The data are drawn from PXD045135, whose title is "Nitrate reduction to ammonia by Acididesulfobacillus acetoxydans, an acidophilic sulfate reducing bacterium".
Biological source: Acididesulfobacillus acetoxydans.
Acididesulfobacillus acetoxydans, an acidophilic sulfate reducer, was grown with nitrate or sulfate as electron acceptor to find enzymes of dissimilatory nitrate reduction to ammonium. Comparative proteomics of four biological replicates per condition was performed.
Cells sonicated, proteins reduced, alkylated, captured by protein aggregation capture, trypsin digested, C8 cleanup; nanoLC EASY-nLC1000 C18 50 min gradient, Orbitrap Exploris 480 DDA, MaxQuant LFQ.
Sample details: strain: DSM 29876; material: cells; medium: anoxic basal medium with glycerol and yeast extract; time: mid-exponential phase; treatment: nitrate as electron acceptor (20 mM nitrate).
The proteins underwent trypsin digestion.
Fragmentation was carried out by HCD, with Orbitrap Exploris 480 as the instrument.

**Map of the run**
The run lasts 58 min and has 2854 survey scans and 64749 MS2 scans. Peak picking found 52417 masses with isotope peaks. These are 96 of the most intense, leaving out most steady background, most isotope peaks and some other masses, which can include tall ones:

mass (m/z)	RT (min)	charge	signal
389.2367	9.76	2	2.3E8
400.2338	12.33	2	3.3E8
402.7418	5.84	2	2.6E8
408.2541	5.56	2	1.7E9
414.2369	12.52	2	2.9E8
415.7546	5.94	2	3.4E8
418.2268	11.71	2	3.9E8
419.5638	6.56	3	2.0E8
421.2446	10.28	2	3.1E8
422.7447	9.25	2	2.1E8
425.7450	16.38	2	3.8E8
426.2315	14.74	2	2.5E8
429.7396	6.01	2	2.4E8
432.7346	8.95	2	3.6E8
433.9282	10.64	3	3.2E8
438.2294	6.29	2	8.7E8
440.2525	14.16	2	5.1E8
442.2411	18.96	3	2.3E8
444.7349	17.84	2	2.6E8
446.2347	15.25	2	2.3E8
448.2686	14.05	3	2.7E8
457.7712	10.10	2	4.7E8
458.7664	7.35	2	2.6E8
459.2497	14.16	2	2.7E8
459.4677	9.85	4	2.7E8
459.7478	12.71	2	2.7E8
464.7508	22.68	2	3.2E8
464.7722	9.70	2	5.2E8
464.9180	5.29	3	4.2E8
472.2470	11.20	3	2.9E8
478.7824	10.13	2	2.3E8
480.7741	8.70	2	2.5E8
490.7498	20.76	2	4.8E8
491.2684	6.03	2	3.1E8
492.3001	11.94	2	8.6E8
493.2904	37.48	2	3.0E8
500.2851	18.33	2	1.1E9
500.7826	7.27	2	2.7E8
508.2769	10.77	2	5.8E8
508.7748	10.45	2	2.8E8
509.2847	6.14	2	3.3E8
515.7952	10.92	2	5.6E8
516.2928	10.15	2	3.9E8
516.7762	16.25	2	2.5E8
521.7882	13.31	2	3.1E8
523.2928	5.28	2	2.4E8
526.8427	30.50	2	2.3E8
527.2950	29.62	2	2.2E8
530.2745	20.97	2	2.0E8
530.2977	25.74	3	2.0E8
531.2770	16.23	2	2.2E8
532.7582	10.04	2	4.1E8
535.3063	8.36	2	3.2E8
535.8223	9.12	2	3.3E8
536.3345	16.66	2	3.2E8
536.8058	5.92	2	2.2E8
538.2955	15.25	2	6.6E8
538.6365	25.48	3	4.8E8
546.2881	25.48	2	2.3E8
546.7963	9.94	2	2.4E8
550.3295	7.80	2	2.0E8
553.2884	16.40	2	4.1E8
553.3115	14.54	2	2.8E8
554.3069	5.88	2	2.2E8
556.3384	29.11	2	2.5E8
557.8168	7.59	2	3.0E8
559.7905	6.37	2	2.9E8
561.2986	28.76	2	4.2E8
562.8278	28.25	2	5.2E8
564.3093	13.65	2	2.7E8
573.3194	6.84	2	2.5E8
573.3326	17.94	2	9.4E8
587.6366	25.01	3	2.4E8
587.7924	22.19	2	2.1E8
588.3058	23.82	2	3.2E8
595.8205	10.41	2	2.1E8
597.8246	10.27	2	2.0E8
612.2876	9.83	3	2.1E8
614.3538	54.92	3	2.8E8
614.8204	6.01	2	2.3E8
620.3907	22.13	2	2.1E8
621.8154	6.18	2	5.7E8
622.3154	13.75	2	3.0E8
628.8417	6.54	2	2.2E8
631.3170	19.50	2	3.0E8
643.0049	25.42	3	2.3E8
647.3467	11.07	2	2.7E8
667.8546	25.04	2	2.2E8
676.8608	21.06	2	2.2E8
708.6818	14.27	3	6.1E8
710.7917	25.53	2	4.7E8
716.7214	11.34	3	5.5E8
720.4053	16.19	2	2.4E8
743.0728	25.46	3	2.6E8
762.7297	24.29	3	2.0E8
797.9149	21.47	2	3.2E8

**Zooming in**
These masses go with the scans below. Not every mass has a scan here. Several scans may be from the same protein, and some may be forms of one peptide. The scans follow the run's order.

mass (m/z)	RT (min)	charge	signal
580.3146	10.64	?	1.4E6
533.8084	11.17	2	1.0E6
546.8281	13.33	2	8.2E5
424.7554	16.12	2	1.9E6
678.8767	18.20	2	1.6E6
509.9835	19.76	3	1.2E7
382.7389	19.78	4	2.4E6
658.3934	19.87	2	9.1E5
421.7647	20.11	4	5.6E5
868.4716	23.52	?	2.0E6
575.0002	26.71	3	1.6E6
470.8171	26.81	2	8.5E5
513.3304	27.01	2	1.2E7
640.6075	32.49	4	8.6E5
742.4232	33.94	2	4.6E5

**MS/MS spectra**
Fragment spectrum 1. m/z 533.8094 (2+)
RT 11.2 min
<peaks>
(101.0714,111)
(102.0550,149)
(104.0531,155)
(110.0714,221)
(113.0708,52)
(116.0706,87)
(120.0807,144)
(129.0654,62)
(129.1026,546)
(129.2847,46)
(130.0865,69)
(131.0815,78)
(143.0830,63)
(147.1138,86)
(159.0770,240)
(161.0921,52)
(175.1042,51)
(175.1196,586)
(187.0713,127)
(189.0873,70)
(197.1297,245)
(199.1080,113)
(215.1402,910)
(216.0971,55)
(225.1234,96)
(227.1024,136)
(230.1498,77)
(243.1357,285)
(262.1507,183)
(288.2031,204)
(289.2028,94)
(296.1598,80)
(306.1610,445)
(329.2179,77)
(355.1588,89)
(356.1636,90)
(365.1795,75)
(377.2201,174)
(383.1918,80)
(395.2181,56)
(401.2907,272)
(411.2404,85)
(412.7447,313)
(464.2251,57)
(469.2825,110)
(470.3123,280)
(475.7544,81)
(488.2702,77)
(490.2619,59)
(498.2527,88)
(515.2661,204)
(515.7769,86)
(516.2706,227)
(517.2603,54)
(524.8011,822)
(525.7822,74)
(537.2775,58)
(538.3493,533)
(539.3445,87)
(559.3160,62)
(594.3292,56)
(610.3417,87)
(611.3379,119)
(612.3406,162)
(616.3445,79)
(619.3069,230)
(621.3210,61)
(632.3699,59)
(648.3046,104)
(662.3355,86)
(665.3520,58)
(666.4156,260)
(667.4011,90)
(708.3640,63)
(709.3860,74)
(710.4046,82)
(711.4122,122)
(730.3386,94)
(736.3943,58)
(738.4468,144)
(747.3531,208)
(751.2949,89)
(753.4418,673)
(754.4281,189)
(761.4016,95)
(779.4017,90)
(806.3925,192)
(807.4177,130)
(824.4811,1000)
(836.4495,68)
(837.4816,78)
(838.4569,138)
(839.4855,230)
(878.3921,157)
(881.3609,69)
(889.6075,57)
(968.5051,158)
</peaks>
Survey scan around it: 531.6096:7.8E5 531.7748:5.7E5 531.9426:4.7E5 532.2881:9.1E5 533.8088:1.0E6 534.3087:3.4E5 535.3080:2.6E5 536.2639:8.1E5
Fragment annotation: 175.12 [y1+], 288.20 [y2+], 401.29 [y3+], 538.35 [y4+], 666.42 [y5+], 753.44 [y6+], 377.22 [y6++], 824.48 [y7+], 412.74 [y7++], 469.28 [y8++], 243.14 [b2+], 779.40 [b7+], 225.12 [b2-H2O+], 296.16 [b3-H2O+], 383.19 [b4-H2O+], 648.30 [b6-H2O+], 761.40 [b7-H2O+], 102.06 [a1+], 215.14 [a2+], 524.80 [parent-H2O++], 131.08 [internal AS-CO], 159.08 [internal AS], 216.10 [internal SQ], 101.07 [immonium Q], 110.07 [immonium H]
First choice: ELASQHLIR [almost certain, 99%]

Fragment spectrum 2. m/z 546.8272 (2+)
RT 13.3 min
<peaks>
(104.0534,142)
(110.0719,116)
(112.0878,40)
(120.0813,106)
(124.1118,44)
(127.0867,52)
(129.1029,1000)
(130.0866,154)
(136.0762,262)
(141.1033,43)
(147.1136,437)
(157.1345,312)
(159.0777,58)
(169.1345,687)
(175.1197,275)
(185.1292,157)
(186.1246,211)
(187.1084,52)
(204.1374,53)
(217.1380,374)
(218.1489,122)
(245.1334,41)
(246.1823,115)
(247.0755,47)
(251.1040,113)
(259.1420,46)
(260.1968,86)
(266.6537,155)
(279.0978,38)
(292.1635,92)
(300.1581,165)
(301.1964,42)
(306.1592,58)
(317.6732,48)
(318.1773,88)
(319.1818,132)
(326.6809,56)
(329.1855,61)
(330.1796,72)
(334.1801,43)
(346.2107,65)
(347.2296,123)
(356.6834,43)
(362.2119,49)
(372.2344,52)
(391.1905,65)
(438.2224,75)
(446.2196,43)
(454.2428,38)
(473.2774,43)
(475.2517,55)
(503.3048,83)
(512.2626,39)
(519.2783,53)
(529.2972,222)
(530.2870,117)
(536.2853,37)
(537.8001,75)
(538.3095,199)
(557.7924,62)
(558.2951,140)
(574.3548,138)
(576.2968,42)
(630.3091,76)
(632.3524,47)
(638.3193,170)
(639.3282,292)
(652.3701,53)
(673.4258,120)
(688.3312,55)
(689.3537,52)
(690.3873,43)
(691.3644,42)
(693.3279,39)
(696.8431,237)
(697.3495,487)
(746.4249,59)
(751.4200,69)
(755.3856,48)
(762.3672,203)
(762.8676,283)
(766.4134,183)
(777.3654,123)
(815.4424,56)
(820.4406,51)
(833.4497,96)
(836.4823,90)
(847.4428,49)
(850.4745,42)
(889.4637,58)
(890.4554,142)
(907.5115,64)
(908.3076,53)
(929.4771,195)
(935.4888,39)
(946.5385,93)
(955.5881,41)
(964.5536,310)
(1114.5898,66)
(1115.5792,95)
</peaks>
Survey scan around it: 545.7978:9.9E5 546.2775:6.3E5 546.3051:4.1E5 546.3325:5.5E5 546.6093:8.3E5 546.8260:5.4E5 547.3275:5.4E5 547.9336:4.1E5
Fragment annotation: 147.11 [y1+], 260.20 [y2+], 347.23 [y3+], 574.35 [y6+], 673.43 [y7+], 836.48 [y8+], 907.51 [y9+], 964.55 [y10+], 186.12 [b2+], 746.42 [b8+], 833.45 [b9+], 946.54 [b10+], 129.10 [y1-H2O+], 130.09 [y1-NH3+], 815.44 [b9-H2O+], 538.31 [parent-NH3++], 136.08 [immonium Y]
First choice: KGAYVAGVSLK [almost certain, 99%]
Probably mixed in: LMDYGKYKYEQAK/3 at m/z 546.28, with 218.15 [y2+], 245.13 [b2+], 346.21 [y3+], 475.25 [y4+], 638.32 [y5+], 766.41 [y6+], 929.48 [y7+], 1114.59 [y9+]

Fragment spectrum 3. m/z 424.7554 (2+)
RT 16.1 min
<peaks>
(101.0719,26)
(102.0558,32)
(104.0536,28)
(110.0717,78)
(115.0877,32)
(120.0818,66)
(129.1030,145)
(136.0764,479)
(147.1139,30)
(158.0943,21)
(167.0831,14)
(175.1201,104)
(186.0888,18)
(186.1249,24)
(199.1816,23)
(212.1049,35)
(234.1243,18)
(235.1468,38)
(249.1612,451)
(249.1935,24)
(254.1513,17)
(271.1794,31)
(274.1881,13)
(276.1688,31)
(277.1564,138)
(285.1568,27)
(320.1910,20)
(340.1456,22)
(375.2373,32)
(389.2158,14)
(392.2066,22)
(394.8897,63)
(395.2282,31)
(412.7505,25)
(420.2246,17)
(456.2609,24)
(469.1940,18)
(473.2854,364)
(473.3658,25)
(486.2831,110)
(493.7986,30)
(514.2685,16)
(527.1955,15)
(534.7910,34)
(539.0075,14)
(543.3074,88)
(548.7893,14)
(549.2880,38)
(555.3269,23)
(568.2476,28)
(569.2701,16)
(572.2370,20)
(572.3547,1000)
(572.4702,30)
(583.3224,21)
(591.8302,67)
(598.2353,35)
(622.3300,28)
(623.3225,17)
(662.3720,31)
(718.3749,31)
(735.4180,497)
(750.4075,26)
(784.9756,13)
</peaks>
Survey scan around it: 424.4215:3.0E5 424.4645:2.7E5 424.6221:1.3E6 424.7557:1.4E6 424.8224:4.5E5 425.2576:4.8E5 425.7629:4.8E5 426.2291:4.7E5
Fragment annotation: 175.12 [y1+], 473.29 [y4+], 572.35 [y5+], 735.42 [y6+], 277.16 [b2+], 158.09 [y1-NH3+], 271.18 [y2-NH3+], 456.26 [y4-NH3+], 555.33 [y5-NH3+], 249.16 [a2+], 186.09 [internal GQ], 285.16 [internal VGQ], 101.07 [immonium Q], 136.08 [immonium Y]
First choice: IYVGQLR [highly likely, 95%]

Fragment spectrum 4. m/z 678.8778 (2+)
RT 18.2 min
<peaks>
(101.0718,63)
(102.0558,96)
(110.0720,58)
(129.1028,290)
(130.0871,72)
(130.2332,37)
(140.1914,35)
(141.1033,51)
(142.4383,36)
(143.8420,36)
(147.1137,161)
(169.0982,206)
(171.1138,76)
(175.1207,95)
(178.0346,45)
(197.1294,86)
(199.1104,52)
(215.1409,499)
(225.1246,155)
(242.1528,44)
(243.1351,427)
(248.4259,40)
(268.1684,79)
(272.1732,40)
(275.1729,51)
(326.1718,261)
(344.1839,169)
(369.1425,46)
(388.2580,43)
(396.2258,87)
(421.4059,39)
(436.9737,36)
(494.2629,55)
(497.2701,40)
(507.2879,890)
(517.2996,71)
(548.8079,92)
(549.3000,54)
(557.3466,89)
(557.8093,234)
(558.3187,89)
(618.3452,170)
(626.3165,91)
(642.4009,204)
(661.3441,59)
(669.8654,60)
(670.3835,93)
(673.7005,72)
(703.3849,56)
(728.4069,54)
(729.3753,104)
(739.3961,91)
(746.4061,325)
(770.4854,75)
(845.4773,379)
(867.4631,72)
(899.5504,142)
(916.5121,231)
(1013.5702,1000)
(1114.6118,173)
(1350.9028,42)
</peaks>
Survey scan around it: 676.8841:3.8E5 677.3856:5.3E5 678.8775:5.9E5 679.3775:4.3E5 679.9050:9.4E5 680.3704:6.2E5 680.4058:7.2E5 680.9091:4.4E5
Fragment annotation: 147.11 [y1+], 275.17 [y2+], 388.26 [y3+], 517.30 [y4+], 618.35 [y5+], 746.41 [y6+], 845.48 [y7+], 916.51 [y8+], 1013.57 [y9+], 507.29 [y9++], 1114.61 [y10+], 557.81 [y10++], 243.14 [b2+], 344.18 [b3+], 739.40 [b7+], 129.10 [y1-H2O+], 130.09 [y1-NH3+], 728.41 [y6-H2O+], 729.38 [y6-NH3+], 548.81 [y10-H2O++], 549.30 [y10-NH3++], 225.12 [b2-H2O+], 326.17 [b3-H2O+], 494.26 [b5-H2O+], 102.06 [a1+], 215.14 [a2+], 669.87 [parent-H2O++], 141.10 [internal PA-CO], 169.10 [internal PA], 171.11 [internal AV], 199.11 [internal TP], 242.15 [internal LQ], 268.17 [internal PAV], 396.23 [internal PAVQ], 626.32 [internal PAVQTE], 101.07 [immonium Q]
First choice: ELTPAVQTELQK [almost certain, 99%]

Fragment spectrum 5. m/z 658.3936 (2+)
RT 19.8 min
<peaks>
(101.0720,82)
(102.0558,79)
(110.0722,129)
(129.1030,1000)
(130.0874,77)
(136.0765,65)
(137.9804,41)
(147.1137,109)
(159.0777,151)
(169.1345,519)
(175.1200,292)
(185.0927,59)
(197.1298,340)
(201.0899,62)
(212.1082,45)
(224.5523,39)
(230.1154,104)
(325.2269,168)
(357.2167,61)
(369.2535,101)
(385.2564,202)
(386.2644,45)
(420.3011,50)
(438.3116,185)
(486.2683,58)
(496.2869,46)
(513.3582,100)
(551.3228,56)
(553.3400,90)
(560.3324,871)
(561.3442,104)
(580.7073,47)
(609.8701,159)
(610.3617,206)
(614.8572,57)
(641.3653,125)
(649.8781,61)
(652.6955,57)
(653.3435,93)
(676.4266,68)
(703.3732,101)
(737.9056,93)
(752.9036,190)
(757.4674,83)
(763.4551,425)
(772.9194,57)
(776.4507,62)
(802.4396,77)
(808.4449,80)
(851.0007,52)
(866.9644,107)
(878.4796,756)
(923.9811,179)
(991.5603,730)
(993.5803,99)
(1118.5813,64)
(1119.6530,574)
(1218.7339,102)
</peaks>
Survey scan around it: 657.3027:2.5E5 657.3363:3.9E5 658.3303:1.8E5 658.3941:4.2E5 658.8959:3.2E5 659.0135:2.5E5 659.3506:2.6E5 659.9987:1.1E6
Fragment annotation: 175.12 [y1+], 385.26 [y3+], 513.36 [y4+], 676.43 [y5+], 763.46 [y6+], 878.48 [y7+], 991.56 [y8+], 496.29 [y8++], 1119.65 [y9+], 560.33 [y9++], 1218.73 [y10+], 609.87 [y10++], 197.13 [b2+], 325.23 [b3+], 438.31 [b4+], 553.34 [b5+], 551.32 [y9-H2O++], 420.30 [b4-H2O+], 169.13 [a2+], 649.88 [parent-NH3++], 357.22 [internal KLD], 136.08 [immonium Y]
First choice: PVKLDSYKPLR [almost certain, 99%]

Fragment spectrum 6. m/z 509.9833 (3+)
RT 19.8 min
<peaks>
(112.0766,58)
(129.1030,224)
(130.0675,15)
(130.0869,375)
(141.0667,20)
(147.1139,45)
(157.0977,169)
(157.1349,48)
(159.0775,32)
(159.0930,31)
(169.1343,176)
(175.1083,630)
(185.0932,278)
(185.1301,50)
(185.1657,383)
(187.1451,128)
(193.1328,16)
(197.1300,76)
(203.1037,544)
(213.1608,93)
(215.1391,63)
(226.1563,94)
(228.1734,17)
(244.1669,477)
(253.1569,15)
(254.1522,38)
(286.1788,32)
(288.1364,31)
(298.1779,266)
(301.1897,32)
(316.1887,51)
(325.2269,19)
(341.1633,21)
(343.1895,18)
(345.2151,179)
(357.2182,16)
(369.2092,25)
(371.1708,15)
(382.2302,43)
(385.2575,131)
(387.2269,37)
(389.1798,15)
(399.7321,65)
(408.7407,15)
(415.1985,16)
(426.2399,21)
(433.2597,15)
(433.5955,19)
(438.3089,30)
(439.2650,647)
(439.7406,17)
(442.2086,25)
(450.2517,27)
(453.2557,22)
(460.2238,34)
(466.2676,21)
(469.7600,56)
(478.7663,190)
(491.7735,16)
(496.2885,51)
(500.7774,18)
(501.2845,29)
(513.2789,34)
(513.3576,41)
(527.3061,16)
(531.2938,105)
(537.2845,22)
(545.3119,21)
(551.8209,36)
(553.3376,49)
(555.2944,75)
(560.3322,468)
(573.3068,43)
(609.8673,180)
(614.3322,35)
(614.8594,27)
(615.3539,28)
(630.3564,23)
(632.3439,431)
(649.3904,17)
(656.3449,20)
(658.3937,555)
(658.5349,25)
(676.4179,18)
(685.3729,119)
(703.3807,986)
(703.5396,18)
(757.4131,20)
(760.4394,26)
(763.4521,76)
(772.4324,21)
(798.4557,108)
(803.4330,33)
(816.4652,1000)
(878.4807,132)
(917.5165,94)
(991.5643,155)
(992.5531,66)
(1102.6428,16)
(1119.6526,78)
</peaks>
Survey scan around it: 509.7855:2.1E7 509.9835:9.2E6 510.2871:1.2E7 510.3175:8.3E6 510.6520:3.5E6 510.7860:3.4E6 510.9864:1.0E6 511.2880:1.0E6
Relative to scan 5, this peptide measures about 212.16 Da heavier. Shared peaks include scan 5's y5+, y6+, y7+, y8+, y8++, y9+, y9++ and y10++.
Fragment annotation: 385.26 [y3+], 193.13 [y3++], 513.36 [y4+], 676.42 [y5+], 763.45 [y6+], 382.23 [y6++], 878.48 [y7+], 439.74 [y7++], 991.56 [y8+], 496.29 [y8++], 1119.65 [y9+], 560.33 [y9++], 609.87 [y10++], 658.39 [y11++], 439.27 [y11+++], 213.16 [b2+], 1102.64 [y9-NH3+], 551.82 [y9-NH3++], 649.39 [y11-H2O++], 185.17 [a2+], 325.23 [internal PVK], 357.22 [internal KLD], 438.31 [internal PVKL], 553.34 [internal PVKLD]
First choice: LVPVKLDSYKPLR [almost certain, 99%]
Probably mixed in: TTLATWTPK/2 at m/z 509.79, with 147.11 [y1+], 203.10 [b2+], 244.17 [y2+], 316.19 [b3+], 345.22 [y3+], 387.23 [b4+], 531.29 [y4+], 632.34 [y5+], 703.38 [y6+], 816.47 [y7+], 917.52 [y8+]

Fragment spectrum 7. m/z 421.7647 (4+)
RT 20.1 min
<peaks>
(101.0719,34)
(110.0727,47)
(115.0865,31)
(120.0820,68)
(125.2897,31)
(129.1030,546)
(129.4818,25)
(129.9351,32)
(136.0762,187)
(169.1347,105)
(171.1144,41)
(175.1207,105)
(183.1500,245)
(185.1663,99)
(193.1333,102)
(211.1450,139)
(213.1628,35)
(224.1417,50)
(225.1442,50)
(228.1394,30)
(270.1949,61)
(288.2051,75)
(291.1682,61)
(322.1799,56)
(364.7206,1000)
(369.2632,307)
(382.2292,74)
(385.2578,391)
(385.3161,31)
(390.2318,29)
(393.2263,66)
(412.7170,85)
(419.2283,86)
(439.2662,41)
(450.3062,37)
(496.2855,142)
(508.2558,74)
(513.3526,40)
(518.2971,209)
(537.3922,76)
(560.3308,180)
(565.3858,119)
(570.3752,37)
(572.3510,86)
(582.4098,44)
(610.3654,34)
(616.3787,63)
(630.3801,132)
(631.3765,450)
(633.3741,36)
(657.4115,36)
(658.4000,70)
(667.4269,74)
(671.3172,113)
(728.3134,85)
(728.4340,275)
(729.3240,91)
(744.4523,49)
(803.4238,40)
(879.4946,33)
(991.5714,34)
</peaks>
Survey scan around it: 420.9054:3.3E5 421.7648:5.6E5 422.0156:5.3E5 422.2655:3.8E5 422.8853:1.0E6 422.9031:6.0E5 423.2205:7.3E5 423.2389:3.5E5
Against scan 6, the neutral mass is about 156.10 Da heavier. Recurring here: that scan's y3++, y4+, y6++, y8+, y8++, y9++, y11++ and y11+++. Shifted by that mass: that scan's b2+ to 369.26 (b3+ here).
Fragment annotation: 175.12 [y1+], 288.21 [y2+], 385.26 [y3+], 193.13 [y3++], 513.35 [y4+], 382.23 [y6++], 991.57 [y8+], 496.29 [y8++], 560.33 [y9++], 658.40 [y11++], 439.27 [y11+++], 270.19 [b2+], 369.26 [b3+], 565.39 [b5+], 537.39 [a5+], 136.08 [immonium Y]
First choice: RLVPVKLDSYKPLR [almost certain, 99%]

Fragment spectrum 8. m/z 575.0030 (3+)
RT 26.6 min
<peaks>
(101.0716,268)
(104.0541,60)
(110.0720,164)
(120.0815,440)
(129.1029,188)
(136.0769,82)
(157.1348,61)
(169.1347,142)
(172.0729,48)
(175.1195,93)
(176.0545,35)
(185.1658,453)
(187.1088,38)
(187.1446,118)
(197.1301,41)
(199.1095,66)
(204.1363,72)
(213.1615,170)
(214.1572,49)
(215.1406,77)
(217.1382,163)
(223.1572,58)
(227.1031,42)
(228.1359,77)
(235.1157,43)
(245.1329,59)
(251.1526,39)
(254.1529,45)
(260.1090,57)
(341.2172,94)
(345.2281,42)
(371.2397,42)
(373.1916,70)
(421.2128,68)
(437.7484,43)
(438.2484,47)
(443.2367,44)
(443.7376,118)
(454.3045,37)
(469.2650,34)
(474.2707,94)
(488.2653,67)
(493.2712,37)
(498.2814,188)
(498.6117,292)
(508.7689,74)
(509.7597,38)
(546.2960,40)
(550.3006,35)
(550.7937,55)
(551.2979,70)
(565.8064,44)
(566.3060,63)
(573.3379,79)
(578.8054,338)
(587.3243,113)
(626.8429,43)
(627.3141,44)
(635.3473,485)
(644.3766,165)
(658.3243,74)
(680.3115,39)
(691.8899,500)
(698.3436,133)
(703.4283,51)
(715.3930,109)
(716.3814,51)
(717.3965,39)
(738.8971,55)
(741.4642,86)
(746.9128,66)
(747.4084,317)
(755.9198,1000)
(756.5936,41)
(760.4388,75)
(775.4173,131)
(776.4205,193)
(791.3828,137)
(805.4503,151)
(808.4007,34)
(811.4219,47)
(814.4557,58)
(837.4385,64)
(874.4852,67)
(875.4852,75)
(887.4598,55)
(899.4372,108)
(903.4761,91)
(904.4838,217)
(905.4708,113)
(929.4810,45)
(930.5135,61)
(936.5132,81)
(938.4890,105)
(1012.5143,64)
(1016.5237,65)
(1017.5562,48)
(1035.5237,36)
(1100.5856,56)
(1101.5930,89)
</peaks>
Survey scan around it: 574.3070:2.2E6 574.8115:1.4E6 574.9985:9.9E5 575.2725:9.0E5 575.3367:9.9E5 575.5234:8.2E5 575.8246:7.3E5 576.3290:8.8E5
Fragment annotation: 175.12 [y1+], 493.27 [y7++], 550.30 [y8++], 578.81 [y9++], 635.35 [y10++], 691.89 [y11++], 755.92 [y12++], 805.45 [y13++], 213.16 [b2+], 341.22 [b3+], 454.30 [b4+], 698.34 [y5-H2O+], 746.91 [y12-H2O++], 747.41 [y12-NH3++], 185.17 [a2+], 172.07 [internal GN], 228.14 [internal VQ], 101.07 [immonium Q], 110.07 [immonium H], 120.08 [immonium F]
First choice: LVQILGNLREHFQR [almost certain, 99%]
Probably mixed in: LMQMAVELGR/2 at m/z 574.31, with 245.13 [b2+], 345.23 [y3+], 373.19 [b3+], 474.27 [y4+], 573.34 [y5+], 644.38 [y6+], 775.42 [y7+], 903.48 [y8+]

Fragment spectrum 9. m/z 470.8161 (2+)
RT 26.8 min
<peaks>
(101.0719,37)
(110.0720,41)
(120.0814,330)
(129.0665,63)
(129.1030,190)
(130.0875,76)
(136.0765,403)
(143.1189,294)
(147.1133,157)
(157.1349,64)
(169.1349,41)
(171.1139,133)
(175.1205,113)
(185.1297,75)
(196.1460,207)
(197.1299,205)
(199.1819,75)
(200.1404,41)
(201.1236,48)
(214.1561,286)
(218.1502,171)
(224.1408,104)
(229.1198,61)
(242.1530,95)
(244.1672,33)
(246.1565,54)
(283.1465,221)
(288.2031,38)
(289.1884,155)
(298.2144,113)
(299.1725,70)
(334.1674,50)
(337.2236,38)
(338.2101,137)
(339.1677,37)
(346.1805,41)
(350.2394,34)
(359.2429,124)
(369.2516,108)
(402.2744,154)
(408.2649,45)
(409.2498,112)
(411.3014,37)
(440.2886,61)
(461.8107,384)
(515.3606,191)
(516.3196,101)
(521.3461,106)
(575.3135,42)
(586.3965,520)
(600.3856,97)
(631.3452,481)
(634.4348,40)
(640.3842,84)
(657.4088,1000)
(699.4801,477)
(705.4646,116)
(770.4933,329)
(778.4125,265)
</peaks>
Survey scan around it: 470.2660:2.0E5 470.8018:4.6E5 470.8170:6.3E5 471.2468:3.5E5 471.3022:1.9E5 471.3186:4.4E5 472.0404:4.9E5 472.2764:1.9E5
Fragment annotation: 147.11 [y1+], 218.15 [y2+], 289.19 [y3+], 402.27 [y4+], 515.36 [y5+], 586.40 [y6+], 699.48 [y7+], 350.24 [y7++], 242.15 [b2+], 129.10 [y1-H2O+], 130.09 [y1-NH3+], 200.14 [y2-H2O+], 201.12 [y2-NH3+], 224.14 [b2-H2O+], 337.22 [b3-H2O+], 338.21 [b3-NH3+], 408.26 [b4-H2O+], 409.25 [b4-NH3+], 521.35 [b5-H2O+], 634.43 [b6-H2O+], 705.46 [b7-H2O+], 101.07 [a1+], 214.16 [a2+], 461.81 [parent-H2O++], 298.21 [internal IIA], 369.25 [internal ALLA], 411.30 [internal IIAL]
First choice: QIIALLAAK [almost certain, 99%]

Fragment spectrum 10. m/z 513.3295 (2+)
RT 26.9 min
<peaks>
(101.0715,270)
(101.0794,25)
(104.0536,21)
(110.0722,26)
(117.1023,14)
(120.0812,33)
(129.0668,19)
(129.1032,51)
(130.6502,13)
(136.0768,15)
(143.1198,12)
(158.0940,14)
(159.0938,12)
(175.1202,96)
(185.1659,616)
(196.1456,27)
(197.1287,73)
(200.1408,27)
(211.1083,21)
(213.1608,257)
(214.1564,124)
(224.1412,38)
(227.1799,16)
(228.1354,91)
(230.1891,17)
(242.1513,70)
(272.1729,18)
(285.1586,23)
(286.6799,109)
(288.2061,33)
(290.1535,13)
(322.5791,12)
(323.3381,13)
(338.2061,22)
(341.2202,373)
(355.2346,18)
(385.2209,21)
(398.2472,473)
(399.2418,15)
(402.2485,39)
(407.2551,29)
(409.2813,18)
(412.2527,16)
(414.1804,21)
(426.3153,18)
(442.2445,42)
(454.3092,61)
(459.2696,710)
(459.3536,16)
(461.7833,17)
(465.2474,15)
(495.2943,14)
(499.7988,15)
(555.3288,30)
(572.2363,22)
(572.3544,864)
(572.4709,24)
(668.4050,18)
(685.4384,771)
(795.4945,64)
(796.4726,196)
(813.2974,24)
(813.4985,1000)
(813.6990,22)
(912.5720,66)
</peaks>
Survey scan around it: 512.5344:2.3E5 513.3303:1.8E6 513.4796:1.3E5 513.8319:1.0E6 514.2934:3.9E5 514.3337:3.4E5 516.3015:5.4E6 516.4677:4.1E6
Compared with scan 8, this peptide measures about 697.34 Da lighter. Recurring here: scan 8's b2+, b3+, b4+ and y1+. Shifted by that mass, divided by the ion's charge: scan 8's y10++ to 286.68 (y5++ here), y12++ to 407.26 (y7++ here).
Fragment annotation: 175.12 [y1+], 288.21 [y2+], 402.25 [y3+], 459.27 [y4+], 572.35 [y5+], 286.68 [y5++], 685.44 [y6+], 813.50 [y7+], 407.26 [y7++], 912.57 [y8+], 213.16 [b2+], 341.22 [b3+], 454.31 [b4+], 158.09 [y1-NH3+], 385.22 [y3-NH3+], 442.24 [y4-NH3+], 555.33 [y5-NH3+], 796.47 [y7-NH3+], 185.17 [a2+], 200.14 [internal VQ-CO], 214.16 [internal QI-CO], 228.14 [internal VQ], 242.15 [internal QI], 285.16 [internal LGN], 355.23 [internal QIL], 101.07 [immonium Q]
First choice: LVQILGNLR [almost certain, 99%]

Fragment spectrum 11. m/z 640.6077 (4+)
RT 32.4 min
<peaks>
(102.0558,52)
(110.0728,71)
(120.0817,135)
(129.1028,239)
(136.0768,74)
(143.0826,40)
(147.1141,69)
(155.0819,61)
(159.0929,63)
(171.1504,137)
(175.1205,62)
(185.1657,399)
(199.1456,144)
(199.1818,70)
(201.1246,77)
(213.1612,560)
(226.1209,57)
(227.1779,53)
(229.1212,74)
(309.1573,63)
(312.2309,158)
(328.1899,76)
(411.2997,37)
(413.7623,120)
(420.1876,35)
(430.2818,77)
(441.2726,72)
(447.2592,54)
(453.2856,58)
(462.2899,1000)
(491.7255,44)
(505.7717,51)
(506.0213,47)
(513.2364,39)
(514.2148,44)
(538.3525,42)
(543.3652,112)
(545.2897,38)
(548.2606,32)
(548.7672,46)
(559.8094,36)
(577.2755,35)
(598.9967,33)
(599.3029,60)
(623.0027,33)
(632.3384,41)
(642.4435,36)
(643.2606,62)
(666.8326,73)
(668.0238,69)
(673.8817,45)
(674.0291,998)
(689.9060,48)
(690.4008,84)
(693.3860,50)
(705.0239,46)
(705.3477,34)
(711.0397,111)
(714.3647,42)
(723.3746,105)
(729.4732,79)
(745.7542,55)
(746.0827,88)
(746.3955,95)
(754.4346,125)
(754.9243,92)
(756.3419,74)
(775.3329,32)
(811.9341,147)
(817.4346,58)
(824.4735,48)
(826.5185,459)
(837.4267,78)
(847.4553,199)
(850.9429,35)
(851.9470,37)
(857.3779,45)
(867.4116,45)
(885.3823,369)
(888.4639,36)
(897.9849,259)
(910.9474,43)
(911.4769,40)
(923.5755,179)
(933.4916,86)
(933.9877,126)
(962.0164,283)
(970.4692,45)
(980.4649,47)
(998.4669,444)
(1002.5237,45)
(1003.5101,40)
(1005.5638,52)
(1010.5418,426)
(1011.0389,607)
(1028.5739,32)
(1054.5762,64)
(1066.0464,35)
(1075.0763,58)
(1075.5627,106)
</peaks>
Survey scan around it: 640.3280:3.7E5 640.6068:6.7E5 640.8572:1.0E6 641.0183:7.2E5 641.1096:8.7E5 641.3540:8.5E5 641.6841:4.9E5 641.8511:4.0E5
Relative to scan 1, this peptide measures about 1492.80 Da heavier. Recurring here: that scan's y1+, y4+ and y7+.
Fragment annotation: 175.12 [y1+], 538.35 [y4+], 824.47 [y7+], 689.91 [y12++], 754.43 [y13++], 847.46 [y15++], 897.98 [y16++], 599.00 [y16+++], 933.49 [y17++], 962.02 [y18++], 1010.54 [y19++], 674.03 [y19+++], 1075.08 [y20++], 213.16 [b2+], 312.23 [b3+], 411.30 [b4+], 811.93 [b16++], 1066.05 [y20-H2O++], 1002.52 [b20-H2O++], 185.17 [a2+], 226.12 [internal PGA], 328.19 [internal VVE], 441.27 [internal LVVE], 513.24 [internal PGATAD], 102.06 [immonium E], 110.07 [immonium H], 933.99 [y17++ isotope], 1011.04 [y19++ isotope]
First choice: VLVVEPGATADEVGRELASQHLIR [almost certain, 99%]
Probably mixed in: SASMHELELPPSVLAIAR/3 at m/z 641.02, with 430.28 [y4+], 514.21 [b5+], 543.37 [y5+], 643.26 [b6+], 729.47 [y7+], 756.34 [b7+], 826.52 [y8+], 885.38 [b8+], 923.58 [y9+], 998.47 [b9+]

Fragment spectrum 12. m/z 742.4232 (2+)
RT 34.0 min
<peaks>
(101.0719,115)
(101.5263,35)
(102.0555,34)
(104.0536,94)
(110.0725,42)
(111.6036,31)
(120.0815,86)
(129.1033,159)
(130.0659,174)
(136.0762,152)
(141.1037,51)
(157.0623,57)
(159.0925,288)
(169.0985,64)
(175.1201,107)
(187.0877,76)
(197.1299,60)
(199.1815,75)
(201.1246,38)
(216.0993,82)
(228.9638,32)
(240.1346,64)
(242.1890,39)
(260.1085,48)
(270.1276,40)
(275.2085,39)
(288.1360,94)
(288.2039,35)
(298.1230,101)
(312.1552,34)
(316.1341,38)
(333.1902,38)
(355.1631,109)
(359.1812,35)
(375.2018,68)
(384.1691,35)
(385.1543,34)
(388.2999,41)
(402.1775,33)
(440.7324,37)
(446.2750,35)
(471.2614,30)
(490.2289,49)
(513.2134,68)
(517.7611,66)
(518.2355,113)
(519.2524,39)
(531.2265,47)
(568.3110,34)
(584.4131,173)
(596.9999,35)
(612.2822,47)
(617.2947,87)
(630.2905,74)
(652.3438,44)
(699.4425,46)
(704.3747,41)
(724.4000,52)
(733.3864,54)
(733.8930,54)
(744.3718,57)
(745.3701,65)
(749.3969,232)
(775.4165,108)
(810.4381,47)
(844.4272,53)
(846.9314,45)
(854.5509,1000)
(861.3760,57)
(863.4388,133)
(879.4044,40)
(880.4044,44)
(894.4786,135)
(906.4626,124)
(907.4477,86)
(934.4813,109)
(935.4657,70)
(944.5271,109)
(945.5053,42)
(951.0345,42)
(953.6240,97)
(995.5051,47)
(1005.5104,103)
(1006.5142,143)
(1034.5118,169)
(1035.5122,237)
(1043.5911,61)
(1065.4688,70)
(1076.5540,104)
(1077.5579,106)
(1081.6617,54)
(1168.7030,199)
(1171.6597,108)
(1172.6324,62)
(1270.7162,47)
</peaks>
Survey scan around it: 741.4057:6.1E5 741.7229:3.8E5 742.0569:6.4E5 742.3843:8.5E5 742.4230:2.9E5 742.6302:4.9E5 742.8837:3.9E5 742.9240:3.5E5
Fragment annotation: 175.12 [y1+], 333.19 [y3+], 446.28 [y4+], 854.55 [y8+], 953.62 [y9+], 1081.66 [y10+], 1168.70 [y11+], 316.13 [b2+], 531.23 [b4+], 630.29 [b5+], 298.12 [b2-H2O+], 385.15 [b3-H2O+], 513.21 [b4-H2O+], 612.28 [b5-H2O+], 102.06 [a1+], 288.14 [a2+], 733.89 [parent-NH3++], 384.17 [internal WSQ-H2O], 402.18 [internal WSQ], 101.07 [immonium Q], 159.09 [immonium W]
First choice: EWSQVPVVILSAR [almost certain, 99%]
Probably mixed in: NKEQDYTWIPAADYVQVMNDPVLKK/4 at m/z 742.13, with 275.21 [y2+], 584.41 [y5+], 699.44 [y6+], 944.53 [y8+], 1065.47 [b8+], 1171.66 [y10+]

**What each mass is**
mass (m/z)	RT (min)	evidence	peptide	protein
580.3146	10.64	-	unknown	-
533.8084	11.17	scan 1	ELASQHLIR	mltG
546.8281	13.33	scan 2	KGAYVAGVSLK	FCD domain protein (A0A8S0W1U0)
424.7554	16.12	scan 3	IYVGQLR	Stage 0 sporulation protein A homolog (A0A8S0XAV0)
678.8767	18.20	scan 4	ELTPAVQTELQK	mltG
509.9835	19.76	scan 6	LVPVKLDSYKPLR	FCD domain protein (A0A8S0W1U0)
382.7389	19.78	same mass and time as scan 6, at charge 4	LVPVKLDSYKPLR	FCD domain protein (A0A8S0W1U0)
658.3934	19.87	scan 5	PVKLDSYKPLR	FCD domain protein (A0A8S0W1U0)
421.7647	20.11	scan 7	RLVPVKLDSYKPLR	FCD domain protein (A0A8S0W1U0)
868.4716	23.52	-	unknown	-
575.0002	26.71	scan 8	LVQILGNLREHFQR	FCD domain protein (A0A8S0W1U0)
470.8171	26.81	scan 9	QIIALLAAK	mltG
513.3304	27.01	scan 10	LVQILGNLR	FCD domain protein (A0A8S0W1U0)
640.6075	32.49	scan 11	VLVVEPGATADEVGRELASQHLIR	mltG
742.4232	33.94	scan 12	EWSQVPVVILSAR	Stage 0 sporulation protein A homolog (A0A8S0XAV0)

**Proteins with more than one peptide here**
- Scans 1, 4, 9 and 11: 4 peptides of Endolytic murein transglycosylase (mltG, A0A8S0W3D7). These scans cover residues 46-69, 128-136 and 199-210 of its 340 residues.
- Scans 2, 5, 6, 7, 8 and 10: 6 peptides of FCD domain protein (DEACI_0522, A0A8S0W1U0). These scans cover residues 4-17, 74-84 and 153-166 of its 229 residues.
- Scans 3 and 12: 2 peptides of Stage 0 sporulation protein A homolog (DEACI_0999, A0A8S0XAV0). These scans cover residues 73-85 and 197-203 of its 227 residues.